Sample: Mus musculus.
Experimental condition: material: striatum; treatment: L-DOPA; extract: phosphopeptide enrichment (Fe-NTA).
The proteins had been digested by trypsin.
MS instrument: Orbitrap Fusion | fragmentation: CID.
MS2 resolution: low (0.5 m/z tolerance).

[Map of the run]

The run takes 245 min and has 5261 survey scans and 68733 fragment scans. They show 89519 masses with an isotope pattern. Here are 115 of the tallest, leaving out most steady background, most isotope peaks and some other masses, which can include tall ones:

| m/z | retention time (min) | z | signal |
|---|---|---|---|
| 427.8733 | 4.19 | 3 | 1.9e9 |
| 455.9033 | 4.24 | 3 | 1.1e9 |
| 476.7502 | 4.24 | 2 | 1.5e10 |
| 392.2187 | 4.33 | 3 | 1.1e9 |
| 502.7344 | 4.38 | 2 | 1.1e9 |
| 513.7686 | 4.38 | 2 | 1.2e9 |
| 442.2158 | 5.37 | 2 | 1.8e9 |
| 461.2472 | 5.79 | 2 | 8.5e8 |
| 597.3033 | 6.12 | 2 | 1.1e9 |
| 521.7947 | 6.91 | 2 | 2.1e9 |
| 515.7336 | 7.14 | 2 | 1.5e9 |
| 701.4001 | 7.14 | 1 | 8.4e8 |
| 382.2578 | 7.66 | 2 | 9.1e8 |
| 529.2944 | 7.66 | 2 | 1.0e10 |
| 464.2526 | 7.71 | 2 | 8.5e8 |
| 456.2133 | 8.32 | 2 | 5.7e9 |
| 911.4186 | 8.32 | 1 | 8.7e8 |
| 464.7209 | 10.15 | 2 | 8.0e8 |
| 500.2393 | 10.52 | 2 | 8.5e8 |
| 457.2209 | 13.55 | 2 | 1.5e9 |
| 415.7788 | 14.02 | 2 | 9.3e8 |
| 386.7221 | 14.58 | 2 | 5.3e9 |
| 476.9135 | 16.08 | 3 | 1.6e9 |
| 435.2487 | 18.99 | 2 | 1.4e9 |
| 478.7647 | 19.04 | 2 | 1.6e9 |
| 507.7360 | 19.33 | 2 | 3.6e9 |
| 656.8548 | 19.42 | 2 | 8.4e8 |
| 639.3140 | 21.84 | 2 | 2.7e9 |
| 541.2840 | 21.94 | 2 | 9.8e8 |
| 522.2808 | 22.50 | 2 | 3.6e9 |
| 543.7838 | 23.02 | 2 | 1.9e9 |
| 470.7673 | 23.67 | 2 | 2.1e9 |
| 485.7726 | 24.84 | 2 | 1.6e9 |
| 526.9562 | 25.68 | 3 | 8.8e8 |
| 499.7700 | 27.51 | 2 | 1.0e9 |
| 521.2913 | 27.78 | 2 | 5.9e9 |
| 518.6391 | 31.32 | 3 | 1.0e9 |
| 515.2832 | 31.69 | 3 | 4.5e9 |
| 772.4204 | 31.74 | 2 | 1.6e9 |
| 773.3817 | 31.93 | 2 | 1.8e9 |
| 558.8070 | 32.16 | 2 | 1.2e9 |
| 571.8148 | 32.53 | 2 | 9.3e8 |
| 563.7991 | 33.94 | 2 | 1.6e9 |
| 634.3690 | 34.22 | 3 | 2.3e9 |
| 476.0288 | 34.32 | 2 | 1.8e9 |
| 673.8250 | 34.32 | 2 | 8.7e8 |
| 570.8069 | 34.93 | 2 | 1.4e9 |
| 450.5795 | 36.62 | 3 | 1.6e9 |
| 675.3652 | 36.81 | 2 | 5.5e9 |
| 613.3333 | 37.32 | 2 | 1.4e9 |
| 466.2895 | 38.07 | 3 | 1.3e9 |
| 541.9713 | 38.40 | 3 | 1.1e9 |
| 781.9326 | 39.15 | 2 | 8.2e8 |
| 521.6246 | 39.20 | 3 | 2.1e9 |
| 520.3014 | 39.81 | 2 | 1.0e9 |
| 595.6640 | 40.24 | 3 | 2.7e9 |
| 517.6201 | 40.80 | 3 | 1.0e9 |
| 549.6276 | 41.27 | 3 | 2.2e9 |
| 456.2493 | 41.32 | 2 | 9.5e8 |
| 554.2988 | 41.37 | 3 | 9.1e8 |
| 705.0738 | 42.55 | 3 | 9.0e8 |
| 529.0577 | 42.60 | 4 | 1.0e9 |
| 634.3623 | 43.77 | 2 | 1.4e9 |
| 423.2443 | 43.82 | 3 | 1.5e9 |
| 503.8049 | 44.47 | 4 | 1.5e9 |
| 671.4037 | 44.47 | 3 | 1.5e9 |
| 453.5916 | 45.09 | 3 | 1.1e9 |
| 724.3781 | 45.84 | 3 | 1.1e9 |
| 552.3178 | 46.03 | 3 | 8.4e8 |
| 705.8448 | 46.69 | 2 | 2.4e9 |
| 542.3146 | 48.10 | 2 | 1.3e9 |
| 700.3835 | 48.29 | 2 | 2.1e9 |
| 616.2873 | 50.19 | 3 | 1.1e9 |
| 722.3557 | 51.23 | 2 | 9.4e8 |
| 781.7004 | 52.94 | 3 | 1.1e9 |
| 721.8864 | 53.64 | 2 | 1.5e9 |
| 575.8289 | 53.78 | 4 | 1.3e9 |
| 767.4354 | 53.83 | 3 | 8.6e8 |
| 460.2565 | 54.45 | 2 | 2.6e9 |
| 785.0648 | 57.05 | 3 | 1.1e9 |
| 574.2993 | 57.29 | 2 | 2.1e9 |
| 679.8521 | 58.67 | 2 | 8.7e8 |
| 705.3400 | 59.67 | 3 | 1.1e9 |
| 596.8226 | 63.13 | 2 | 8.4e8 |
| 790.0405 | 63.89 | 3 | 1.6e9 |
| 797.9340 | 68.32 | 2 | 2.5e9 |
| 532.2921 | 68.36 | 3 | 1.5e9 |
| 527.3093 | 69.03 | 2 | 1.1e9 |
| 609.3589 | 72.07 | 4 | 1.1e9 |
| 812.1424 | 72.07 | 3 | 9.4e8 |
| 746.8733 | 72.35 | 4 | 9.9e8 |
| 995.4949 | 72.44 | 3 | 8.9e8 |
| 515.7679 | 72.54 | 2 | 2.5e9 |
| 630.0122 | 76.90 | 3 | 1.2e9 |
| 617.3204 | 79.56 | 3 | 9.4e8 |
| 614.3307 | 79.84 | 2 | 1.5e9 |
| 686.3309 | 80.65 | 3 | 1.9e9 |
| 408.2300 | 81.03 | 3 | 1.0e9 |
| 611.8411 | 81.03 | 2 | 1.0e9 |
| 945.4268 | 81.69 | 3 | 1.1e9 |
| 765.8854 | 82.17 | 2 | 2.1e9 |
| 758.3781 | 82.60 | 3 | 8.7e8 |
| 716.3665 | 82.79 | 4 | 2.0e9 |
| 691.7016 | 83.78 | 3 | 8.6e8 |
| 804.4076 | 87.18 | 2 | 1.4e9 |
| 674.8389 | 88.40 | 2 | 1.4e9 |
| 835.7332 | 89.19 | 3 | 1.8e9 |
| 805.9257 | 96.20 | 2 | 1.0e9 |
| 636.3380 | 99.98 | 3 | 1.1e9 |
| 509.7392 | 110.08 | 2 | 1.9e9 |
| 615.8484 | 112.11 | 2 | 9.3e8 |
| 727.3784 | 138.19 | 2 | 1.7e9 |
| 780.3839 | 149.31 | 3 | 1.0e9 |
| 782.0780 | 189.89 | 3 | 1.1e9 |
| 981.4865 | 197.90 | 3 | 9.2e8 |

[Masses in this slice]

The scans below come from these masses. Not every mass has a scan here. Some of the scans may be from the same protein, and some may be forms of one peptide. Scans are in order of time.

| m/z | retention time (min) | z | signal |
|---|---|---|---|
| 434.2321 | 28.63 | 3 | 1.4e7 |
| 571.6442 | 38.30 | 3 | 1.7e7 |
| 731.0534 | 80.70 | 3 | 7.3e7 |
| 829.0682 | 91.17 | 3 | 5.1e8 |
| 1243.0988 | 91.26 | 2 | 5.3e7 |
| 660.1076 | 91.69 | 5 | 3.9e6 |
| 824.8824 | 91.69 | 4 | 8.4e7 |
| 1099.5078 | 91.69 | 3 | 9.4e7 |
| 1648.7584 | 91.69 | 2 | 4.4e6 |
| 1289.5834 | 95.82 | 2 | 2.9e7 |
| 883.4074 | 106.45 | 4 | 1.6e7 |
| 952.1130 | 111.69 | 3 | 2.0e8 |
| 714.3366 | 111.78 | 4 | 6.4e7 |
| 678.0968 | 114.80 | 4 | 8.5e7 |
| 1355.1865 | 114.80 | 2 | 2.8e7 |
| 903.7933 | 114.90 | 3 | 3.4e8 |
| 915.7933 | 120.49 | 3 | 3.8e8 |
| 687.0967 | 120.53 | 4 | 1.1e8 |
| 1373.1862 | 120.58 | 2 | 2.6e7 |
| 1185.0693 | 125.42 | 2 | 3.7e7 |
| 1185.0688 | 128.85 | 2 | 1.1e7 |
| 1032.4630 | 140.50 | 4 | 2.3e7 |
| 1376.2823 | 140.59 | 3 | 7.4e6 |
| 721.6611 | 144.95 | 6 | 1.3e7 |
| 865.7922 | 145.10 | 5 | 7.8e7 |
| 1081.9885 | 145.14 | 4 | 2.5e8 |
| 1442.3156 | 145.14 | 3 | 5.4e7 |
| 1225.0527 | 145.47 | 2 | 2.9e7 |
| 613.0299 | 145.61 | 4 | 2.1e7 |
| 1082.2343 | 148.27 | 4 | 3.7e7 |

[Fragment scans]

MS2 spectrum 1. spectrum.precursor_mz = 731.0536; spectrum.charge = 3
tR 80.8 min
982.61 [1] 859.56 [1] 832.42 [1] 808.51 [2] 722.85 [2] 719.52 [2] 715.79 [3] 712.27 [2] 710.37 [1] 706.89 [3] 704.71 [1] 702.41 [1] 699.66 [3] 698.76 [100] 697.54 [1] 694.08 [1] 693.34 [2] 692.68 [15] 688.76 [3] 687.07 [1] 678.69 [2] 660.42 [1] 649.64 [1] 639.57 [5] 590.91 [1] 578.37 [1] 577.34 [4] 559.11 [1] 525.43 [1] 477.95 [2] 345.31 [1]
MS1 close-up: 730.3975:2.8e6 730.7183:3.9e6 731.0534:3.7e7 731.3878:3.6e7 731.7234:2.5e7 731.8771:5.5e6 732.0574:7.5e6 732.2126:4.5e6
Ranked matches:
* (tmt)-DLTTSS(ph)VEK(tmt)DSGGK(tmt) (prob. 75%)
* (tmt)-DLTTS(ph)SVEK(tmt)DSGGK(tmt) (prob. 15%)
Labelled peaks under the best match:
  577.34 y4
  692.68 y5
  639.57 y8++
  722.85 y9++
  719.52 a5
  698.76 prec-H3PO4+++
  578.37 y4 M+1

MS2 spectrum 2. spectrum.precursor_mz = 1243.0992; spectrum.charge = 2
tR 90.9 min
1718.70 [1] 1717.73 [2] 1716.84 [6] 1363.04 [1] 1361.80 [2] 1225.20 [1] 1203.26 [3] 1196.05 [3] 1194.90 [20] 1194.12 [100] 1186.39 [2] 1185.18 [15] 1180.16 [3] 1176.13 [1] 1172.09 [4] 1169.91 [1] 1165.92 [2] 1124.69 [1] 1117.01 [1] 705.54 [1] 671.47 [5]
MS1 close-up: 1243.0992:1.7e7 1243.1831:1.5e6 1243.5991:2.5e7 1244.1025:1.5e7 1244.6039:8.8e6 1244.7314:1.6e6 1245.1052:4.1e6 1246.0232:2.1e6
Ranked matches:
* (tmt)-TTRT(ph)PEEGGYSYEISEK(tmt) (prob. 45%)
* (tmt)-TT(ph)RTPEEGGYSYEISEK(tmt) (prob. 5%)
* (tmt)-T(ph)TRTPEEGGYSYEISEK(tmt) (prob. 5%)
* another sequence or form (prob. 45%)
Labelled peaks under the best match:
  705.54 y4
  1716.84 y13
  1124.69 b7
  671.47 b4-H3PO4
  1194.12 prec-H3PO4++
  1717.73 y13 M+1

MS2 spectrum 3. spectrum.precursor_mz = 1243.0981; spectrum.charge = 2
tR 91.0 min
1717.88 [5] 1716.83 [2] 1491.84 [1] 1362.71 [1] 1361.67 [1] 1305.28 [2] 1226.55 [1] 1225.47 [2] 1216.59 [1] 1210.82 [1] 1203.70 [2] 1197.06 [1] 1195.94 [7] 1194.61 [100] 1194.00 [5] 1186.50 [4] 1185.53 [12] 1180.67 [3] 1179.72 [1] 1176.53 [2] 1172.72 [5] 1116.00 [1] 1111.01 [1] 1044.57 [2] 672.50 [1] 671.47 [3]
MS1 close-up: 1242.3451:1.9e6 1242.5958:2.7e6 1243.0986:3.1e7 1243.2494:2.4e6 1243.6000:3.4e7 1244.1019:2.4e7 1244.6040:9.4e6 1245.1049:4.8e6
Ranked matches:
* (tmt)-TTRT(ph)PEEGGYSYEISEK(tmt) (prob. 35%)
* (tmt)-TT(ph)RTPEEGGYSYEISEK(tmt) (prob. 10%)
* (tmt)-T(ph)TRTPEEGGYSYEISEK(tmt) (prob. 5%)
* another sequence or form (prob. 50%)
Labelled peaks under the best match:
  671.47 b4-H3PO4
  672.50 b4-H3PO4 M+1

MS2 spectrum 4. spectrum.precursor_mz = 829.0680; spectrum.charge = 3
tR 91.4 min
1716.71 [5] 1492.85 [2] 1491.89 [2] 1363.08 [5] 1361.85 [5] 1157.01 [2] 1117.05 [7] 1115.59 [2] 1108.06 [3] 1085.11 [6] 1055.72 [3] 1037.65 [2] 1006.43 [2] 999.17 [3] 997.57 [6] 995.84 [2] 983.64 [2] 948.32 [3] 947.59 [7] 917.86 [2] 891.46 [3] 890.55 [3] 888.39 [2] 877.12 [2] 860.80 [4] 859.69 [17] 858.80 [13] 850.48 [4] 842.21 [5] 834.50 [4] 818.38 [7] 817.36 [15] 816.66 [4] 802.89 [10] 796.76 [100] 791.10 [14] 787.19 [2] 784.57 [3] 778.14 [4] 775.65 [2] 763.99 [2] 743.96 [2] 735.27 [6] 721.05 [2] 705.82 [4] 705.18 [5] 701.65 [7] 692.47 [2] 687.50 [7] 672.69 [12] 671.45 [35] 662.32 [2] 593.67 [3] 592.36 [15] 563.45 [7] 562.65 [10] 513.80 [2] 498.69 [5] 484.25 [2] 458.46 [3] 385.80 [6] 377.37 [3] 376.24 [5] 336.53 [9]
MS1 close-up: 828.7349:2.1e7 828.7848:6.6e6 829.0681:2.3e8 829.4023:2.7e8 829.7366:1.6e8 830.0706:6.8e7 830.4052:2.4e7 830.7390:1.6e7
Ranked matches:
* (tmt)-TTRT(ph)PEEGGYSYEISEK(tmt) (prob. 70%)
* (tmt)-T(ph)TRTPEEGGYSYEISEK(tmt) (prob. 15%)
* (tmt)-TT(ph)RTPEEGGYSYEISEK(tmt) (prob. 15%)
Labelled peaks under the best match:
  376.24 y1
  592.36 y3
  834.50 y5
  997.57 y6
  1361.85 y10
  1716.71 y13
  858.80 y13++
  562.65 b7++
  947.59 b14++
  1055.72 b16++
  687.50 y4-H2O
  671.45 b4-H3PO4
  336.53 b4-H3PO4++
  513.80 b7-H3PO4++
  842.21 b13-H3PO4++
  1006.43 b16-H3PO4++
  817.36 b12-H2O++ or y5-NH3
  796.76 prec-H3PO4+++

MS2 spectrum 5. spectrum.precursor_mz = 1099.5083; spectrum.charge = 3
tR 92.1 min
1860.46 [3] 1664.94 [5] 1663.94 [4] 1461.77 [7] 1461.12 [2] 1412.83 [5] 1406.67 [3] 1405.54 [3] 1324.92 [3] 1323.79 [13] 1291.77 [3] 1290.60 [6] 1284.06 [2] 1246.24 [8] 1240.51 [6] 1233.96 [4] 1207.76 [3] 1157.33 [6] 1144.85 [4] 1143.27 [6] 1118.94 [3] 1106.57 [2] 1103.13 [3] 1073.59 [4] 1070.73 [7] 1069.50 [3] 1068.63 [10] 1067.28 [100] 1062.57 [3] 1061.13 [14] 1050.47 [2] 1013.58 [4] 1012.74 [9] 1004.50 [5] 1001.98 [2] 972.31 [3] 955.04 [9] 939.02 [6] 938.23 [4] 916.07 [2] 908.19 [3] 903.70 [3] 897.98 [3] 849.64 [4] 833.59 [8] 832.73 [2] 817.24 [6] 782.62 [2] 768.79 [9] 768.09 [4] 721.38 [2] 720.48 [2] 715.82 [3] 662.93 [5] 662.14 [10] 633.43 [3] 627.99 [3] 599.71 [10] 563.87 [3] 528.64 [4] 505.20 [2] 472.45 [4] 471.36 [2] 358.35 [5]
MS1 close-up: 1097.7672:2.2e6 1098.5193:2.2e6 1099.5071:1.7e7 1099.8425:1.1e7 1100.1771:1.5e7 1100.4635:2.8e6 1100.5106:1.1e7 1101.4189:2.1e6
Ranked matches:
* (tmt)-QK(tmt)PENAAGS(ph)PDEEDYDYESQEK(tmt) (prob. 99%)
Labelled peaks:
  633.43 y3
  720.48 y4
  849.64 y5
  1012.74 y6
  1290.60 y8
  1663.94 y11
  1050.47 y15++
  471.36 b4++
  528.64 b5++
  599.71 b7++
  627.99 b8++
  1143.27 b16++
  662.14 b9-H3PO4++
  768.79 b11-H3PO4++
  1664.94 b12-H3PO4
  955.04 b14-H3PO4++
  1240.51 b18-H3PO4++
  1284.06 b19-H3PO4++
  1323.79 b9-H3PO4 or b19-H2O++
  1067.28 prec-H3PO4+++
  1013.58 y6 M+1

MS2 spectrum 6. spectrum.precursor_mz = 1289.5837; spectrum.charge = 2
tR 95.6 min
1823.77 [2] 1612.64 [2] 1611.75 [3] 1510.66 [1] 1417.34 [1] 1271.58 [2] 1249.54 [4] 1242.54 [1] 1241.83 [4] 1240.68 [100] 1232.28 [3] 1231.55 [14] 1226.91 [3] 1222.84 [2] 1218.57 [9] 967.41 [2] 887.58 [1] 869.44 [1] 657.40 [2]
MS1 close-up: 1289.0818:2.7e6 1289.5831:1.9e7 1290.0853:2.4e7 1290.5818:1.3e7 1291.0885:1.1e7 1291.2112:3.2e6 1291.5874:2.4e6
Ranked matches:
* (tmt)-TTRS(ph)PDTSAYC(cam)YETMEK(tmt) (prob. 70%)
* (tmt)-TT(ph)RSPDTSAYC(cam)YETMEK(tmt) (prob. 10%)
* (tmt)-T(ph)TRSPDTSAYC(cam)YETMEK(tmt) (prob. 10%)
Labelled peaks under the best match:
  1510.66 y10
  1611.75 y11
  967.41 b6
  657.40 b4-H3PO4
  869.44 b6-H3PO4
  1240.68 prec-H3PO4++
  1612.64 y11 M+1

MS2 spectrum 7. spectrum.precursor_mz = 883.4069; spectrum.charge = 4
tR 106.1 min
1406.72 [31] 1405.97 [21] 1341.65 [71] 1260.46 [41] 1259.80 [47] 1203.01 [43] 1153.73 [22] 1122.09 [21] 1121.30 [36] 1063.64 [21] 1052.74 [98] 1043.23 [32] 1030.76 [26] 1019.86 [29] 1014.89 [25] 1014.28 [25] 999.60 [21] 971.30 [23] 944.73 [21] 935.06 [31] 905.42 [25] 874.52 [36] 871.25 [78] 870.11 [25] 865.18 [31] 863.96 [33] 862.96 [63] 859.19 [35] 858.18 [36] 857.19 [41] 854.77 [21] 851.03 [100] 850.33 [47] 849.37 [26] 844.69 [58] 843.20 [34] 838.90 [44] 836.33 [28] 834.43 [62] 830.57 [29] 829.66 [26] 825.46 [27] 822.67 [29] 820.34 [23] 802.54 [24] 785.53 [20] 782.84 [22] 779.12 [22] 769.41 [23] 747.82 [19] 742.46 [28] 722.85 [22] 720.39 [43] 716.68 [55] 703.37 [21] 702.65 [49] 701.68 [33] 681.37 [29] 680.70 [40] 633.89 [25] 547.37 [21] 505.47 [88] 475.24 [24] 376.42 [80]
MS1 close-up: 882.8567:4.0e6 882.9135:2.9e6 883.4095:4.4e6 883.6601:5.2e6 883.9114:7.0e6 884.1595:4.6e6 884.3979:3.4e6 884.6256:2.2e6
Against scan 5, the neutral mass is about 234.10 Da heavier. Recurring here: that scan's y4 and y5. Moved by the same mass, divided by the ion's charge: scan 5's b7++ to 716.68 (b9++ here), b16++ to 1260.46 (b18++ here).
Ranked matches:
* (tmt)-AYQK(tmt)PENAAGS(ph)PDEEDYDYESQEK(tmt) (prob. 80%)
* (tmt)-AYQK(tmt)PENAAGSPDEEDY(ph)DYESQEK(tmt) (prob. 10%)
Labelled peaks under the best match:
  376.42 y1
  505.47 y2
  720.39 y4
  849.37 y5
  681.37 b8++
  716.68 b9++
  1063.64 b15++
  1121.30 b16++
  1203.01 b17++
  1260.46 b18++
  1341.65 b19++
  1014.89 b15-H3PO4++
  1153.73 b17-H3PO4++
  703.37 y9++ or y4-NH3
  1405.97 y9 or b20++

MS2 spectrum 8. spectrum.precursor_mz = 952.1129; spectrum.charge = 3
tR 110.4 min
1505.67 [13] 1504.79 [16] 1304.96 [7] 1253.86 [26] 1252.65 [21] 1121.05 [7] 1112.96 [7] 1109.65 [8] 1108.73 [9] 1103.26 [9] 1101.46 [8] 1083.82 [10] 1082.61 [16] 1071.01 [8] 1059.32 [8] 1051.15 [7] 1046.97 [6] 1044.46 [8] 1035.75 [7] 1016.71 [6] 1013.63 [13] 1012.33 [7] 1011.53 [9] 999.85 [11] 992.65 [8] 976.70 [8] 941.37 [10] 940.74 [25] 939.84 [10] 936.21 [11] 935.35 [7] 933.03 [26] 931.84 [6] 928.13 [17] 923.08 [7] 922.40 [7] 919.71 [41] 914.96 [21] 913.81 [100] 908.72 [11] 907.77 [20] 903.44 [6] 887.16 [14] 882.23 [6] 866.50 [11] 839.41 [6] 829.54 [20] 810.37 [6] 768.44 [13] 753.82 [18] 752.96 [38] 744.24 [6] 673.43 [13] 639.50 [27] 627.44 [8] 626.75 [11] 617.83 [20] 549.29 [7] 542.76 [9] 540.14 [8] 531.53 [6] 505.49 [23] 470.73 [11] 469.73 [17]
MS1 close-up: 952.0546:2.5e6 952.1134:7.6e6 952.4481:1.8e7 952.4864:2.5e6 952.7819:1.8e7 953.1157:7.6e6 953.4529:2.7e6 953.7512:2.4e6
Ranked matches:
* (tmt)-ETAAAHQASSS(ph)PPIDAATAEPYGFR (prob. 60%)
* (tmt)-ETAAAHQAS(ph)SSPPIDAATAEPYGFR (prob. 20%)
* (tmt)-ETAAAHQASS(ph)SPPIDAATAEPYGFR (prob. 15%)
Labelled peaks under the best match:
  639.50 y5
  768.44 y6
  839.41 y7
  1011.53 y9
  1082.61 y10
  1504.79 y14
  752.96 y14++
  531.53 b3
  673.43 b5
  810.37 b6
  469.73 b7++
  505.49 b8++
  829.54 b14++
  887.16 b15++
  1108.73 b20++
  992.65 b8-NH3
  1252.65 b11-H3PO4
  919.71 prec-H3PO4+++
  1012.33 y9 M+1
  1505.67 y14 M+1

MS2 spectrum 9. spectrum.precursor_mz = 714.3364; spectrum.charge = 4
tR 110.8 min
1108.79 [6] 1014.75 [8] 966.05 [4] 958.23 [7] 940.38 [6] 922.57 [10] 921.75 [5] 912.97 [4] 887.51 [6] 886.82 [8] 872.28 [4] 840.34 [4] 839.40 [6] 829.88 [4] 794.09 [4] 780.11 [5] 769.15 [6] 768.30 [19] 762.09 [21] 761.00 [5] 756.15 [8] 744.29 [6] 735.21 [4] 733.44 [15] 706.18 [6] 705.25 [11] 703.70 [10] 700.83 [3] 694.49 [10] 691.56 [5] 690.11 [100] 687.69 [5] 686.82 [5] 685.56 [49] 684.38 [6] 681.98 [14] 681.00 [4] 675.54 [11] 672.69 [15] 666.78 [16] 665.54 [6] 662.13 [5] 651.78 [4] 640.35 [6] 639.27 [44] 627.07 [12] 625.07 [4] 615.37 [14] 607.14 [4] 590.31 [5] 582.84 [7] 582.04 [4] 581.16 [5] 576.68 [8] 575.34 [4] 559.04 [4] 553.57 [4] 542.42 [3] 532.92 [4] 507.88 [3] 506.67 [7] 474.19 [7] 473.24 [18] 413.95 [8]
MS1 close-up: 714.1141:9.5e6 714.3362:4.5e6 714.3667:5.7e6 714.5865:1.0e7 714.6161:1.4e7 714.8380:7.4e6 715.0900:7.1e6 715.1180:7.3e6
Ranked matches:
* (tmt)-ETAAAHQASSS(ph)PPIDAATAEPYGFR (prob. 45%)
* (tmt)-ETAAAHQAS(ph)SSPPIDAATAEPYGFR (prob. 15%)
* (tmt)-ETAAAHQASS(ph)SPPIDAATAEPYGFR (prob. 15%)
* (tmt)-ET(ph)AAAHQASSSPPIDAATAEPYGFR (prob. 15%)
* another sequence or form (prob. 10%)
Labelled peaks under the best match:
  639.27 y5
  768.30 y6
  839.40 y7
  940.38 y8
  886.82 b15++
  922.57 b16++
  627.07 b11-H3PO4++
  675.54 b12-H3PO4++
  690.11 prec-H3PO4++++
  640.35 y5 M+1
  769.15 y6 M+1
  840.34 y7 M+1

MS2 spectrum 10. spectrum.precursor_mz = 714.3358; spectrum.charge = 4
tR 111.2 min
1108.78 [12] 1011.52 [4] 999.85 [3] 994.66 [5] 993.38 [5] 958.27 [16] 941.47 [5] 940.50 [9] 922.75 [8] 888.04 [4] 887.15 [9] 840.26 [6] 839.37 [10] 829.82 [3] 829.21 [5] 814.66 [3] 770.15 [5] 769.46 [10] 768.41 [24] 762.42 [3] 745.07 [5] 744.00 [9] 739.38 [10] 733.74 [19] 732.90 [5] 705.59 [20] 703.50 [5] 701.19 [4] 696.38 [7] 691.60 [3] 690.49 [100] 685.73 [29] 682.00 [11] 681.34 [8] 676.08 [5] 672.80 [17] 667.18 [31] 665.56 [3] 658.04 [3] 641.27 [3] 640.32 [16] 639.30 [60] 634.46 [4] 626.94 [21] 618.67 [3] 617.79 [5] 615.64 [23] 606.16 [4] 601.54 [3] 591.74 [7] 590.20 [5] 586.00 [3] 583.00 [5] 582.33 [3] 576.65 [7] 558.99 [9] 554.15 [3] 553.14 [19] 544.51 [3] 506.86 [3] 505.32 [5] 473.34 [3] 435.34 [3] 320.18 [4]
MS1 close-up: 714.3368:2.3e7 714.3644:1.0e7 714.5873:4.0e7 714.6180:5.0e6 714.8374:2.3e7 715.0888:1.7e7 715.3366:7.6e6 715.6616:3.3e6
Ranked matches:
* (tmt)-ETAAAHQASSS(ph)PPIDAATAEPYGFR (prob. 50%)
* (tmt)-ETAAAHQAS(ph)SSPPIDAATAEPYGFR (prob. 20%)
* (tmt)-ETAAAHQASS(ph)SPPIDAATAEPYGFR (prob. 15%)
* another sequence or form (prob. 15%)
Labelled peaks under the best match:
  639.30 y5
  768.41 y6
  839.37 y7
  940.50 y8
  1011.52 y9
  887.15 b15++
  922.75 b16++
  958.27 b17++
  1108.78 b20++
  744.00 y14-H2O++
  626.94 b11-H3PO4++
  640.32 y5 M+1
  769.46 y6 M+1
  840.26 y7 M+1
  941.47 y8 M+1

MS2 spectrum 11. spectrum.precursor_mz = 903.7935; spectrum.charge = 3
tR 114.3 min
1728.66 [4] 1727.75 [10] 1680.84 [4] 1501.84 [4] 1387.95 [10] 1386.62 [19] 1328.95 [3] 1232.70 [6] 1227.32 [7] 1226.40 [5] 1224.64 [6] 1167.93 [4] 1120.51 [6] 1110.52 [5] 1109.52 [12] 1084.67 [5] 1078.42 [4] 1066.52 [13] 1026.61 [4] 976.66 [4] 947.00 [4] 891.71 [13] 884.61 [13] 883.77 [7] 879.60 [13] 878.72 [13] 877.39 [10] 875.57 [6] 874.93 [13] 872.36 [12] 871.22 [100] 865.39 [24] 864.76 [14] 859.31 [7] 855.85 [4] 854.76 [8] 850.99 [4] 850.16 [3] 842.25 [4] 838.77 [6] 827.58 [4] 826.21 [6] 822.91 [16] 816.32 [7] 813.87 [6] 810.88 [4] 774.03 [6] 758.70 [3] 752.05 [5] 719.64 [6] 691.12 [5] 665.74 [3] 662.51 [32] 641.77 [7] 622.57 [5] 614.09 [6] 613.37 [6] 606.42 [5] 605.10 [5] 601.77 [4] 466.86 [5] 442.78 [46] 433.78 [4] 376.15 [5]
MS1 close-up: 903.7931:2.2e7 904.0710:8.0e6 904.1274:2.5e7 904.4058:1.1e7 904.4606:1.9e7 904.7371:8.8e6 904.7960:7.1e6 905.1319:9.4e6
Ranked matches:
* (tmt)-TIK(tmt)T(ph)PEDGGYTC(cam)EITEK(tmt) (prob. 95%)
Labelled peaks:
  376.15 y1
  606.42 y3
  1109.52 y7
  1386.62 y10
  1501.84 y11
  1727.75 y13
  864.76 y13++
  662.51 b7++
  1084.67 y15-H3PO4++
  884.61 b4-H3PO4
  442.78 b4-H3PO4++
  613.37 b7-H3PO4++
  641.77 b8-H3PO4++
  752.05 b10-H3PO4++
  947.00 b13-H3PO4++
  871.22 prec-H3PO4+++
  1728.66 y13 M+1

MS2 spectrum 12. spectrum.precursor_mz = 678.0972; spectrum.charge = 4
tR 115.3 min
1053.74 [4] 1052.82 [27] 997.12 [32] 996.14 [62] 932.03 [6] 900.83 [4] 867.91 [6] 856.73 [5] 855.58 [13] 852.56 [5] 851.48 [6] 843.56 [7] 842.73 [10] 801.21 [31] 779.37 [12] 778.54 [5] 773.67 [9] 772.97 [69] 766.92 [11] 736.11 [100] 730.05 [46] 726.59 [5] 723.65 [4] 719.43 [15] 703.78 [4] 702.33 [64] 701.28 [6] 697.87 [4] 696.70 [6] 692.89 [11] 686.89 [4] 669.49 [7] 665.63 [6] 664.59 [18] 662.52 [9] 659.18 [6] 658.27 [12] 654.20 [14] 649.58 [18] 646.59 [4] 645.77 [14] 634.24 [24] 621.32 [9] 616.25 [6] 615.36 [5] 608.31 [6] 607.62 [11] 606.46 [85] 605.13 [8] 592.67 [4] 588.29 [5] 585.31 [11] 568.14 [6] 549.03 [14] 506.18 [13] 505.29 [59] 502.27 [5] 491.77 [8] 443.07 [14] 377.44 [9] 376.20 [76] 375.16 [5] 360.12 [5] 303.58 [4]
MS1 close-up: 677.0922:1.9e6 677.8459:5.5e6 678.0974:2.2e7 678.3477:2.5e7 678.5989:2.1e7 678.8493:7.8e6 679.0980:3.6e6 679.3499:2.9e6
The same neutral mass as scan 11, in a different charge state. Shared peaks include that scan's b7++, y1 and y3.
Ranked matches:
* (tmt)-TIK(tmt)T(ph)PEDGGYTC(cam)EITEK(tmt) (prob. 70%)
* (tmt)-T(ph)IK(tmt)TPEDGGYTC(cam)EITEK(tmt) (prob. 20%)
Labelled peaks under the best match:
  376.20 y1
  505.29 y2
  606.46 y3
  719.43 y4
  662.52 b7++
  801.21 b10++
  851.48 b11++
  996.14 b13++
  1052.82 b14++
  588.29 y3-H2O
  855.58 y13-H2O++
  443.07 b4-H3PO4++
  506.18 y2 M+1
  607.62 y3 M+1

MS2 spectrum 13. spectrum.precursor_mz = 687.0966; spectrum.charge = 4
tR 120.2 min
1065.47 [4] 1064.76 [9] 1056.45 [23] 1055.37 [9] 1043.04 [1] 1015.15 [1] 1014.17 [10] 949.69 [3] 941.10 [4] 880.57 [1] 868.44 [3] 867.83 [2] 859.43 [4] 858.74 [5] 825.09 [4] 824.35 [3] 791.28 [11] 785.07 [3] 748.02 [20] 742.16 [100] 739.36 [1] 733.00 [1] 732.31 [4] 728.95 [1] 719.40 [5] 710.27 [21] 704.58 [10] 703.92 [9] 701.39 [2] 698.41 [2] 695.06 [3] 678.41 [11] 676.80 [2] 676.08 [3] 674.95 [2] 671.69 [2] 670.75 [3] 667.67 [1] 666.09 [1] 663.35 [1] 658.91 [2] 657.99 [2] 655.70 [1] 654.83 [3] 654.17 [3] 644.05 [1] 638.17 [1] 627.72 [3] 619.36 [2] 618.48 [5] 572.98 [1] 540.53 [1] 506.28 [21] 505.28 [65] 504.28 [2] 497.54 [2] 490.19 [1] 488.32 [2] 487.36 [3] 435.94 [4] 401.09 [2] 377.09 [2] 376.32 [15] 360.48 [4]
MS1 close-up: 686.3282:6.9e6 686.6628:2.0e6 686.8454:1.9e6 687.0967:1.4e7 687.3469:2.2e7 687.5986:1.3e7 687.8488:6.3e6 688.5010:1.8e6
Ranked matches:
* (tmt)-TIK(tmt)S(ph)PC(cam)DSGYSYETIEK(tmt) (prob. 65%)
* (tmt)-TIK(tmt)SPC(cam)DS(ph)GYSYETIEK(tmt) (prob. 10%)
* (tmt)-TIK(tmt)SPC(cam)DSGY(ph)SYETIEK(tmt) (prob. 10%)
* (tmt)-TIK(tmt)SPC(cam)DSGYS(ph)YETIEK(tmt) (prob. 5%)
Labelled peaks under the best match:
  376.32 y1
  505.28 y2
  618.48 y3
  719.40 y4
  1065.47 b5
  824.35 b10++
  867.83 b11++
  949.69 b12++
  1014.17 b13++
  1064.76 b14++
  487.36 y2-H2O
  435.94 b4-H3PO4++
  1055.37 b14-H2O++
  506.28 y2 M+1
  619.36 y3 M+1

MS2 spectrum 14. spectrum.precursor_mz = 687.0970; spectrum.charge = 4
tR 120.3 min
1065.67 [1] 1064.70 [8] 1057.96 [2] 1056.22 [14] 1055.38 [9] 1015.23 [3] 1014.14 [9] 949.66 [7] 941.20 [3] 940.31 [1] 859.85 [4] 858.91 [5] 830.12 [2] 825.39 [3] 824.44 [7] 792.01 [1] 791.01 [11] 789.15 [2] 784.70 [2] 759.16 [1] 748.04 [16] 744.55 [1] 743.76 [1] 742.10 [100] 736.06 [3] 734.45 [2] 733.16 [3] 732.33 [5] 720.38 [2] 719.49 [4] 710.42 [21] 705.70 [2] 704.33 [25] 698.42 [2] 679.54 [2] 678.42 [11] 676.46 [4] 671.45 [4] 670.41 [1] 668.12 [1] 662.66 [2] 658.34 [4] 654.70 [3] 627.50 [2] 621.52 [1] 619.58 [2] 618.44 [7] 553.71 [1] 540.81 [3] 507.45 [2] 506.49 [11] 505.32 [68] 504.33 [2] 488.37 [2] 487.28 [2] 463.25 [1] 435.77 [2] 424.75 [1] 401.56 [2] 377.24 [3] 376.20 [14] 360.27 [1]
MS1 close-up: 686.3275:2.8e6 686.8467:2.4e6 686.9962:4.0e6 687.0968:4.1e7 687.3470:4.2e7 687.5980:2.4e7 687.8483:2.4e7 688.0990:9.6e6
Ranked matches:
* (tmt)-TIK(tmt)S(ph)PC(cam)DSGYSYETIEK(tmt) (prob. 70%)
* (tmt)-TIK(tmt)SPC(cam)DSGYS(ph)YETIEK(tmt) (prob. 10%)
* (tmt)-TIK(tmt)SPC(cam)DSGY(ph)SYETIEK(tmt) (prob. 5%)
* (tmt)-T(ph)IK(tmt)SPC(cam)DSGYSYETIEK(tmt) (prob. 5%)
Labelled peaks under the best match:
  376.20 y1
  505.32 y2
  618.44 y3
  719.49 y4
  824.44 b10++
  949.66 b12++
  1014.14 b13++
  1064.70 b14++
  488.37 y2-NH3
  435.77 b4-H3PO4++
  1055.38 b14-H2O++
  377.24 y1 M+1
  506.49 y2 M+1
  619.58 y3 M+1
  720.38 y4 M+1

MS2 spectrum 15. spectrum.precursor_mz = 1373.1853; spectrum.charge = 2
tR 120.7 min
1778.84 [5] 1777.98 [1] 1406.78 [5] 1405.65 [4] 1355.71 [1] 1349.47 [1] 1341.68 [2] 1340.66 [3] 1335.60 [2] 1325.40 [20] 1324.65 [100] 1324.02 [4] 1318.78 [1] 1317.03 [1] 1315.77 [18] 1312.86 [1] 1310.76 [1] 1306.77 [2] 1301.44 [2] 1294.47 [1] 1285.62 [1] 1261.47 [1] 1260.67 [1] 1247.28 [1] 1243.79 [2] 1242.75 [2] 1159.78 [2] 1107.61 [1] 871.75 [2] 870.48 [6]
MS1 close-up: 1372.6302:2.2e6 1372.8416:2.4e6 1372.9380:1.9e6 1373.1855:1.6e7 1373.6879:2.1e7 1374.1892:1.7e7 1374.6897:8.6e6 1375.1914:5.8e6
Ranked matches:
* (tmt)-TIK(tmt)S(ph)PC(cam)DSGYSYETIEK(tmt) (prob. 85%)
* (tmt)-T(ph)IK(tmt)SPC(cam)DSGYSYETIEK(tmt) (prob. 5%)
Labelled peaks under the best match:
  1405.65 y10
  1340.66 b7
  1243.79 y8-H2O
  870.48 b4-H3PO4
  1242.75 b7-H3PO4
  1324.65 prec-H3PO4++
  1341.68 b7 M+1

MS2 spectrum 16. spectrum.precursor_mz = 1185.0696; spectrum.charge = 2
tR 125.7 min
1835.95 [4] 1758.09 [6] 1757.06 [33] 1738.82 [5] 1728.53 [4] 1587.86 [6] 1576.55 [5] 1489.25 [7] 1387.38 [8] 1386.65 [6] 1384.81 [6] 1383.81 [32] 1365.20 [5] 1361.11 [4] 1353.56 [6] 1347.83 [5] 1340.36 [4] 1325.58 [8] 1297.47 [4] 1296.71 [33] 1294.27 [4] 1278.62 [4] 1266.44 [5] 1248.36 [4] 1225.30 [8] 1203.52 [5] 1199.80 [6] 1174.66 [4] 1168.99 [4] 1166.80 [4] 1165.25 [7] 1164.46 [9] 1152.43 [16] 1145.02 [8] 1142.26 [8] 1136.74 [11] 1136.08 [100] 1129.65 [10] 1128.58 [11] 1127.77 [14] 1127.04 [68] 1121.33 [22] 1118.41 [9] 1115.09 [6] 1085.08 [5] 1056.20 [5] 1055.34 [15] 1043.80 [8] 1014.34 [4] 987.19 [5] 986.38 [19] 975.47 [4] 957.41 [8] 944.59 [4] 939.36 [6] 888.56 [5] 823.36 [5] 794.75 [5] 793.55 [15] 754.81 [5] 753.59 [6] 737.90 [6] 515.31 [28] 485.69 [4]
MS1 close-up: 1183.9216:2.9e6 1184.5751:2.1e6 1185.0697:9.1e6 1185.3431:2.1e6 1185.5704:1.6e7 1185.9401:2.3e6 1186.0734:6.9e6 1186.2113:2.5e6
Ranked matches:
* (tmt)-ESS(ph)PLYSPGFSDSTSAAK(tmt) (prob. 75%)
* (tmt)-ES(ph)SPLYSPGFSDSTSAAK(tmt) (prob. 15%)
Labelled peaks under the best match:
  793.55 y6
  1199.80 y10
  1296.71 y11
  1383.81 y12
  1757.06 y15
  823.36 b5
  986.38 b6
  1576.55 b12
  1278.62 y11-H2O
  1738.82 y15-H2O
  515.31 b3-H3PO4
  888.56 b6-H3PO4
  975.47 b7-H3PO4
  1055.34 b7-H2O
  1152.43 b8-H2O
  1136.08 prec-H3PO4++
  987.19 b6 M+1
  1056.20 b7-H2O M+1
  1384.81 y12 M+1
  1758.09 y15 M+1

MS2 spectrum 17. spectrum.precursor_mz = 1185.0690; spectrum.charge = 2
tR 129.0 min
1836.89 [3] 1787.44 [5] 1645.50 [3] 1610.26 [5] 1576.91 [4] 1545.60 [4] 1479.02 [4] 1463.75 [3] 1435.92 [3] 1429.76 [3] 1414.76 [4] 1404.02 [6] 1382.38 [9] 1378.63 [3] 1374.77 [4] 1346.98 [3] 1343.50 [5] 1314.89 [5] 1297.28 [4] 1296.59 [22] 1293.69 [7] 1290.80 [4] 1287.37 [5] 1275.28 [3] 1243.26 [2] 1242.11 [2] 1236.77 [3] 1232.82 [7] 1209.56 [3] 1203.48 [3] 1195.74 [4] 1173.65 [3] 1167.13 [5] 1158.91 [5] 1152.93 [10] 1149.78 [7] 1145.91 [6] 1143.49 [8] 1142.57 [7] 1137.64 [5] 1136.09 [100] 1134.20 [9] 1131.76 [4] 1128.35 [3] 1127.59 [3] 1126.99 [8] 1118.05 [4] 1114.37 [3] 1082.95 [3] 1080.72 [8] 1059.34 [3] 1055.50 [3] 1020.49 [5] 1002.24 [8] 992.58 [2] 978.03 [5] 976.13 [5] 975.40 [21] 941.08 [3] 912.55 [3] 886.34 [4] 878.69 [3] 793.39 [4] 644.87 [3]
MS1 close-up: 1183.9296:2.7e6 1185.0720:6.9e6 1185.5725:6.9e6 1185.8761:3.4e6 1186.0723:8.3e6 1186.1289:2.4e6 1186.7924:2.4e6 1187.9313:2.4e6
Ranked matches:
* (tmt)-ESSPLYS(ph)PGFSDSTSAAK(tmt) (prob. 60%)
* (tmt)-ESS(ph)PLYSPGFSDSTSAAK(tmt) (prob. 20%)
* (tmt)-ES(ph)SPLYSPGFSDSTSAAK(tmt) (prob. 5%)
Labelled peaks under the best match:
  793.39 y6
  1296.59 y11
  1463.75 y12
  1836.89 y15
  1374.77 b10
  975.40 b7-H3PO4
  1055.50 b7-H2O
  1209.56 b9-H2O
  1136.09 prec-H3PO4++

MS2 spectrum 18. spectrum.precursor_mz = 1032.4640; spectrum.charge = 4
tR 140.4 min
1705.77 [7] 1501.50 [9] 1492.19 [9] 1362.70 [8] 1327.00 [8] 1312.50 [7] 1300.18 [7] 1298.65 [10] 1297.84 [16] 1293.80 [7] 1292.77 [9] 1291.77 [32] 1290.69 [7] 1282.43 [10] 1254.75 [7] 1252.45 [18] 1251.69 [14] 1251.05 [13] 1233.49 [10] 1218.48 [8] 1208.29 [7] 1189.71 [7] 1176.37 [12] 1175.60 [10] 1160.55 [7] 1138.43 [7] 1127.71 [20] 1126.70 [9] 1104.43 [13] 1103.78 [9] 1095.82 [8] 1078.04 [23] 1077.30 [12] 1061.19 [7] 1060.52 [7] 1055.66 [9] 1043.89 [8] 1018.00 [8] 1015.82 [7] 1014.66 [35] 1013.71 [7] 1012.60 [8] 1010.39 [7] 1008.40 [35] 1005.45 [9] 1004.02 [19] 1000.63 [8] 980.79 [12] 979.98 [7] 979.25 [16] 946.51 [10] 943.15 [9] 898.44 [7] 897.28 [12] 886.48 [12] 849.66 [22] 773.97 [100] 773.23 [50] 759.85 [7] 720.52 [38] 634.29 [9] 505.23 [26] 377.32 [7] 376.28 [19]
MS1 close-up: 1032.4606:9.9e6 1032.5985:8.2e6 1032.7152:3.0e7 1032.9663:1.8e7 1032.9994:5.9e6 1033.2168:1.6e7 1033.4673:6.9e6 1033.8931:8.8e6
Relative to scan 5, the neutral mass is about 830.32 Da heavier. Recurring here: that scan's y4, y5, y6 and y8. Shifted by that mass, divided by the ion's charge: scan 5's b4++ to 886.48 (b11++ here), b7++ to 1014.66 (b14++ here).
Ranked matches:
* (tmt)-GDFNYAYQK(tmt)PENAAGS(ph)PDEEDYDYESQEK(tmt) (prob. 95%)
Labelled peaks:
  376.28 y1
  505.23 y2
  720.52 y4
  849.66 y5
  1012.60 y6
  1127.71 y7
  1290.69 y8
  1291.77 y20++
  980.79 y21+++
  897.28 b6
  1060.52 b7
  773.23 b9++
  886.48 b11++
  979.25 b13++
  1014.66 b14++
  1126.70 b16++
  1312.50 b20-H3PO4++
  1160.55 a8
  1008.40 prec-H3PO4++++
  377.32 y1 M+1
  898.44 b6 M+1

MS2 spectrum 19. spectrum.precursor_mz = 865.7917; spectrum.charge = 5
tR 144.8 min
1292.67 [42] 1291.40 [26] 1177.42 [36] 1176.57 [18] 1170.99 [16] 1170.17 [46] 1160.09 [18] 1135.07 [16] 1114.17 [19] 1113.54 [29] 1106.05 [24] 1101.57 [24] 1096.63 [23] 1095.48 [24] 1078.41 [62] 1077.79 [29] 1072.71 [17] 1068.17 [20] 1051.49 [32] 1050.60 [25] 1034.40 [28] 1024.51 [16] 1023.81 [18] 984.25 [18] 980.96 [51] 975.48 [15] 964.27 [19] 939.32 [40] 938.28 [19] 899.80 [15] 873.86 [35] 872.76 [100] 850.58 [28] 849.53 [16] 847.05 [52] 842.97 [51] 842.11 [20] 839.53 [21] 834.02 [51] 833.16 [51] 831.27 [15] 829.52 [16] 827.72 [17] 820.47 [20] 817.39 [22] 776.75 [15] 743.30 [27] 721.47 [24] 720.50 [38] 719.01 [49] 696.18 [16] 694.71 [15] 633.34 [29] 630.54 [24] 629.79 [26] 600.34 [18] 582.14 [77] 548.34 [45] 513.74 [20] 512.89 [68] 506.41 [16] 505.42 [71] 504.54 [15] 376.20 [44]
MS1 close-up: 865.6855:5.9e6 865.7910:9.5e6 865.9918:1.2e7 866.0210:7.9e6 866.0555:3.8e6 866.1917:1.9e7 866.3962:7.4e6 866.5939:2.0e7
Compared with scan 18, this peptide measures about 198.10 Da heavier. Shared peaks include that scan's y1, y2, y4, y5 and y20++. Moved by the same mass, divided by the ion's charge: scan 18's b6 to 1095.48 (b8 here), b9++ to 872.76 (b11++ here), b13++ to 1078.41 (b15++ here), b14++ to 1113.54 (b16++ here).
Ranked matches:
* (tmt)-TPGDFNYAYQK(tmt)PENAAGS(ph)PDEEDYDYESQEK(tmt) (prob. 85%)
* another sequence or form (prob. 15%)
Labelled peaks:
  376.20 y1
  505.42 y2
  633.34 y3
  720.50 y4
  849.53 y5
  1050.60 y15++
  1291.40 y20++
  600.34 b4
  1024.51 b7
  1095.48 b8
  872.76 b11++
  1078.41 b15++
  1113.54 b16++
  1072.71 y17-H3PO4++
  1176.57 b18-H3PO4++
  506.41 y2 M+1

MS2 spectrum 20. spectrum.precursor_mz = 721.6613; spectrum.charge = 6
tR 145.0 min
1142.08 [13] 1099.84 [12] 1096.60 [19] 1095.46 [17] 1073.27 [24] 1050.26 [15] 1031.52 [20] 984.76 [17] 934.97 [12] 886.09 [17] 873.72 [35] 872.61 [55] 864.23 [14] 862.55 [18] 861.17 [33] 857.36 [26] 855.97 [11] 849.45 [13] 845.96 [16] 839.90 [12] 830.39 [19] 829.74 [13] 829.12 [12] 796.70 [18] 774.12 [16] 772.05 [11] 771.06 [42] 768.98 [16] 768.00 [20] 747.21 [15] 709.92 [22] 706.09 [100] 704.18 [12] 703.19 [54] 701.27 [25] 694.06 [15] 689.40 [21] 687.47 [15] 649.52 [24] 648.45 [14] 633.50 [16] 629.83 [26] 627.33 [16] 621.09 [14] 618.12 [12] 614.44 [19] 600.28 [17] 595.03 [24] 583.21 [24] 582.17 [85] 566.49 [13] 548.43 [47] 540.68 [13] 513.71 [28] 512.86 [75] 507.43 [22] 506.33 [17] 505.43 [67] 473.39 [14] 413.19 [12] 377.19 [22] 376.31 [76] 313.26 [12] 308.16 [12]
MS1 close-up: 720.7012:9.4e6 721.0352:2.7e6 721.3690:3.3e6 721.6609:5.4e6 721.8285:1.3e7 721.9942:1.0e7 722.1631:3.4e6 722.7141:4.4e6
The same neutral mass as scan 19, at another charge and at about the same time. The peaks in common include that scan's b4, b8, b11++, y1, y2, y3 and y5.
Ranked matches:
* (tmt)-TPGDFNYAYQK(tmt)PENAAGS(ph)PDEEDYDYESQEK(tmt) (prob. 85%)
* another sequence or form (prob. 15%)
Labelled peaks:
  376.31 y1
  505.43 y2
  633.50 y3
  849.45 y5
  768.00 y10++
  600.28 b4
  512.86 b7++
  1095.46 b8
  548.43 b8++
  872.61 b11++
  1142.08 b17++
  377.19 y1 M+1
  506.33 y2 M+1

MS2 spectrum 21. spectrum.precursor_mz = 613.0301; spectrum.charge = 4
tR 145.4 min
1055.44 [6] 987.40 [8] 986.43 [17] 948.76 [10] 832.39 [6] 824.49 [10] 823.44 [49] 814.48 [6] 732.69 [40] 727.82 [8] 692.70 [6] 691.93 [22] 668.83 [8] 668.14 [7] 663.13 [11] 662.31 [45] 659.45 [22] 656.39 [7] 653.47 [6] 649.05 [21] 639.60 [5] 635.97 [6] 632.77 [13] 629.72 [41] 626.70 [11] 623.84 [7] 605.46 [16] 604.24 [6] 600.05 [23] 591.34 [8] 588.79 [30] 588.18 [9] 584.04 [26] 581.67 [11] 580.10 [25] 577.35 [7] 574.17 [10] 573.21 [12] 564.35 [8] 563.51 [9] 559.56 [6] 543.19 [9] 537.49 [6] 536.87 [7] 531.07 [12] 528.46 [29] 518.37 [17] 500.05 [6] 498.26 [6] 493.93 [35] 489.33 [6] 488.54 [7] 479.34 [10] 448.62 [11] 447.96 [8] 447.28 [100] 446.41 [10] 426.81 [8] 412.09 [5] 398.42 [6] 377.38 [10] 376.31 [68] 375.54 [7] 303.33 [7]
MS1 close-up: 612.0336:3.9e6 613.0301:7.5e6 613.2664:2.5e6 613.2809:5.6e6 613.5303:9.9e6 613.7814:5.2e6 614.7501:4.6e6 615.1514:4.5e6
Ranked matches:
* (tmt)-ESS(ph)PLYS(ph)PGFSDSTSAAK(tmt) (prob. 70%)
* (tmt)-ES(ph)SPLYS(ph)PGFSDSTSAAK(tmt) (prob. 10%)
* (tmt)-ESS(ph)PLYSPGFS(ph)DSTSAAK(tmt) (prob. 5%)
* another sequence or form (prob. 15%)
Labelled peaks under the best match:
  376.31 y1
  447.28 y2
  518.37 y3
  303.33 y4++
  498.26 y8++
  649.05 y11++
  732.69 y12++
  446.41 b2
  823.44 b5
  986.43 b6
  493.93 b6++
  727.82 b10++
  591.34 y10-H2O++
  1055.44 b7-H3PO4
  605.46 y4 or b9-H3PO4++
  588.79 prec-H3PO4++++
  377.38 y1 M+1
  824.49 b5 M+1
  987.40 b6 M+1

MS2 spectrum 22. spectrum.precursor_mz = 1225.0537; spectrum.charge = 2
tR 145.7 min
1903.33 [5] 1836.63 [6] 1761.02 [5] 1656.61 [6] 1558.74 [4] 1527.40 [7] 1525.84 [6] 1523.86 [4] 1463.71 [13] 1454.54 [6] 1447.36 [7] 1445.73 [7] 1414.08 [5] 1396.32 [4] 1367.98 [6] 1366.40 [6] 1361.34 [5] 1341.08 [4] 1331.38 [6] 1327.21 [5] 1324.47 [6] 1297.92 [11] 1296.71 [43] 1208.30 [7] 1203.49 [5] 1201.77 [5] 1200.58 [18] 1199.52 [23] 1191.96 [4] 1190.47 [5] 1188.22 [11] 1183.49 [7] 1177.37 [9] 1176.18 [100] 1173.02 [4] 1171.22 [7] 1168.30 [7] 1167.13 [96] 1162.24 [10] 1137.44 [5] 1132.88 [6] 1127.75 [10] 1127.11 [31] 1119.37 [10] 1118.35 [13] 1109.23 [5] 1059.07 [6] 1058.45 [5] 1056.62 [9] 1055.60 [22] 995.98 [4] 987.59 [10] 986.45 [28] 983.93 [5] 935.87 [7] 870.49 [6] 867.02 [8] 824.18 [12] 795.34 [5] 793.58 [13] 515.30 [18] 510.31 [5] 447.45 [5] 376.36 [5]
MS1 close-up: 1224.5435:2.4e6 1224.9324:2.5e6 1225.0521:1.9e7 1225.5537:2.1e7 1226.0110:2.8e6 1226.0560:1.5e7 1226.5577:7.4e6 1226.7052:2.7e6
Ranked matches:
* (tmt)-ESS(ph)PLYS(ph)PGFSDSTSAAK(tmt) (prob. 70%)
* (tmt)-ES(ph)SPLYS(ph)PGFSDSTSAAK(tmt) (prob. 15%)
* (tmt)-ESSPLY(ph)S(ph)PGFSDSTSAAK(tmt) (prob. 10%)
Labelled peaks under the best match:
  376.36 y1
  447.45 y2
  793.58 y6
  1199.52 y10
  1296.71 y11
  1463.71 y12
  986.45 b6
  1454.54 b10
  1656.61 b12
  1445.73 y12-H2O
  515.30 b3-H3PO4
  1055.60 b7-H3PO4
  1558.74 b12-H3PO4
  795.34 a5
  1176.18 prec-H3PO4++
  987.59 b6 M+1
  1056.62 b7-H3PO4 M+1
  1200.58 y10 M+1

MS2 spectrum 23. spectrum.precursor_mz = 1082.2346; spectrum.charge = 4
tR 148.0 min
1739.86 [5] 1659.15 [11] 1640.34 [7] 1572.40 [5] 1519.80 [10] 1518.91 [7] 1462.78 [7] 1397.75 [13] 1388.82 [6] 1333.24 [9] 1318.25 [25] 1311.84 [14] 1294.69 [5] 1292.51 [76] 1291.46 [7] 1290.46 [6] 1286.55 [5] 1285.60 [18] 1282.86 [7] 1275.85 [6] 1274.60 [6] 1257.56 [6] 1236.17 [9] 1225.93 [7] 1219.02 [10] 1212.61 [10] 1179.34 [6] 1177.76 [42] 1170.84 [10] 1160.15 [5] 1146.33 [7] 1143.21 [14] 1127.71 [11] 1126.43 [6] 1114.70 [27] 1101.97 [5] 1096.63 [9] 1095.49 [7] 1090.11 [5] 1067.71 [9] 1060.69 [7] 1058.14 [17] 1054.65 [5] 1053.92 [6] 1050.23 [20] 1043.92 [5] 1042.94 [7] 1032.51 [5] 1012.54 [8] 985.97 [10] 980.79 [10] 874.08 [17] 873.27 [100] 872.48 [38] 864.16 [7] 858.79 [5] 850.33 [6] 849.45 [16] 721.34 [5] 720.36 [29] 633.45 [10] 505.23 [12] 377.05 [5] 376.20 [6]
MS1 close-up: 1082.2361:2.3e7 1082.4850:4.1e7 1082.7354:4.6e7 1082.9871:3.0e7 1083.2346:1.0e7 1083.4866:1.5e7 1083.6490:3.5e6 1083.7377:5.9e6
Ranked matches:
* (tmt)-TPGDFNYAYQK(tmt)PENAAGS(ph)PDEEDYDYESQEK(tmt) picked at isotope +1 (prob. 55%)
* (tmt)-TPGDFN(deam)YAYQK(tmt)PENAAGSPDEEDY(ph)DYESQEK(tmt) (prob. 35%)
* (tmt)-TPGDFNYAYQ(deam)K(tmt)PENAAGSPDEEDY(ph)DYESQEK(tmt) (prob. 10%)
Labelled peaks under the best match:
  376.20 y1
  505.23 y2
  633.45 y3
  720.36 y4
  849.45 y5
  1012.54 y6
  1127.71 y7
  1290.46 y8
  1050.23 y15++
  1291.46 y20++
  980.79 y21+++
  1095.49 b8
  872.48 b11++
  985.97 b13++
  721.34 y4 M+1
  850.33 y5 M+1

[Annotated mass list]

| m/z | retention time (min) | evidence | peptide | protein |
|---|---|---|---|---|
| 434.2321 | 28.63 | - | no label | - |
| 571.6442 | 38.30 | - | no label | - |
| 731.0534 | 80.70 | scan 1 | (tmt)-DLTTSS(ph)VEK(tmt)DSGGK(tmt) (site uncertain) | Map1b |
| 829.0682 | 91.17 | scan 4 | (tmt)-TTRT(ph)PEEGGYSYEISEK(tmt) (site uncertain) | Map1b |
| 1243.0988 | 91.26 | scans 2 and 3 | (tmt)-TTRT(ph)PEEGGYSYEISEK(tmt) (only a guess) | Map1b, if the peptide is right |
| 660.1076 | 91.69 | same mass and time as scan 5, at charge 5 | (tmt)-QK(tmt)PENAAGS(ph)PDEEDYDYESQEK(tmt) | Map1b |
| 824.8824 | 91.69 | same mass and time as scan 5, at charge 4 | (tmt)-QK(tmt)PENAAGS(ph)PDEEDYDYESQEK(tmt) | Map1b |
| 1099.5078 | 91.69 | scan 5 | (tmt)-QK(tmt)PENAAGS(ph)PDEEDYDYESQEK(tmt) | Map1b |
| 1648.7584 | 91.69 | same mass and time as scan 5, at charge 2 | (tmt)-QK(tmt)PENAAGS(ph)PDEEDYDYESQEK(tmt) | Map1b |
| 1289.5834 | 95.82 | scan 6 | (tmt)-TTRS(ph)PDTSAYC(cam)YETMEK(tmt) (site uncertain) | Map1b |
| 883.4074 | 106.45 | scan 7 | (tmt)-AYQK(tmt)PENAAGS(ph)PDEEDYDYESQEK(tmt) (site uncertain) | Map1b |
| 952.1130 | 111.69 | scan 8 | (tmt)-ETAAAHQASSS(ph)PPIDAATAEPYGFR (site uncertain) | Map1b |
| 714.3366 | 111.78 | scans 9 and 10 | (tmt)-ETAAAHQASSS(ph)PPIDAATAEPYGFR (site uncertain) | Map1b |
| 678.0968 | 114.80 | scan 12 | (tmt)-TIK(tmt)T(ph)PEDGGYTC(cam)EITEK(tmt) (site uncertain) | Map1b |
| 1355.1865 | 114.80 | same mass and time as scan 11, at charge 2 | (tmt)-TIK(tmt)T(ph)PEDGGYTC(cam)EITEK(tmt) | Map1b |
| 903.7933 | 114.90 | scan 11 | (tmt)-TIK(tmt)T(ph)PEDGGYTC(cam)EITEK(tmt) | Map1b |
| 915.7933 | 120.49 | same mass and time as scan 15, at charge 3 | (tmt)-TIK(tmt)S(ph)PC(cam)DSGYSYETIEK(tmt) (site uncertain) | Map1b |
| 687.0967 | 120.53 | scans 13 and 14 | (tmt)-TIK(tmt)S(ph)PC(cam)DSGYSYETIEK(tmt) (site uncertain) | Map1b |
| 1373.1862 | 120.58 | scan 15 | (tmt)-TIK(tmt)S(ph)PC(cam)DSGYSYETIEK(tmt) (site uncertain) | Map1b |
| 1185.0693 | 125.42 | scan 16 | (tmt)-ESS(ph)PLYSPGFSDSTSAAK(tmt) (site uncertain) | Map1b |
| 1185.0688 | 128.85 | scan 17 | (tmt)-ESSPLYS(ph)PGFSDSTSAAK(tmt) (site uncertain) | Map1b |
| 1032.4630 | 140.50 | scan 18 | (tmt)-GDFNYAYQK(tmt)PENAAGS(ph)PDEEDYDYESQEK(tmt) | Map1b |
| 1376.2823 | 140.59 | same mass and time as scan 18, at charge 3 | (tmt)-GDFNYAYQK(tmt)PENAAGS(ph)PDEEDYDYESQEK(tmt) | Map1b |
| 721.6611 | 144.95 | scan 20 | (tmt)-TPGDFNYAYQK(tmt)PENAAGS(ph)PDEEDYDYESQEK(tmt) | Map1b |
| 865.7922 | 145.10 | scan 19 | (tmt)-TPGDFNYAYQK(tmt)PENAAGS(ph)PDEEDYDYESQEK(tmt) | Map1b |
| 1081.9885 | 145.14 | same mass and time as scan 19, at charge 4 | (tmt)-TPGDFNYAYQK(tmt)PENAAGS(ph)PDEEDYDYESQEK(tmt) | Map1b |
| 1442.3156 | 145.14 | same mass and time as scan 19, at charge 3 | (tmt)-TPGDFNYAYQK(tmt)PENAAGS(ph)PDEEDYDYESQEK(tmt) | Map1b |
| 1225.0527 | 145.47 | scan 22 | (tmt)-ESS(ph)PLYS(ph)PGFSDSTSAAK(tmt) (site uncertain) | Map1b |
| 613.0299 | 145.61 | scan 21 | (tmt)-ESS(ph)PLYS(ph)PGFSDSTSAAK(tmt) (site uncertain) | Map1b |
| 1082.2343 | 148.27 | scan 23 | (tmt)-TPGDFNYAYQK(tmt)PENAAGS(ph)PDEEDYDYESQEK(tmt) picked at isotope +1 (modification uncertain) | Map1b |

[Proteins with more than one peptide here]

- Scans 1, 4, 5, 6, 7, 8, 9, 10, 11, 12, 13, 14, 15, 16, 17, 18, 19, 20, 21, 22 and 23: 11 peptides of Microtubule-associated protein 1B (Map1b, P14873). These scans cover residues 1787-1829, 1846-1890, 1908-1958 and 2027-2043 of its 2464 residues. Scans 2 and 3 may belong here too.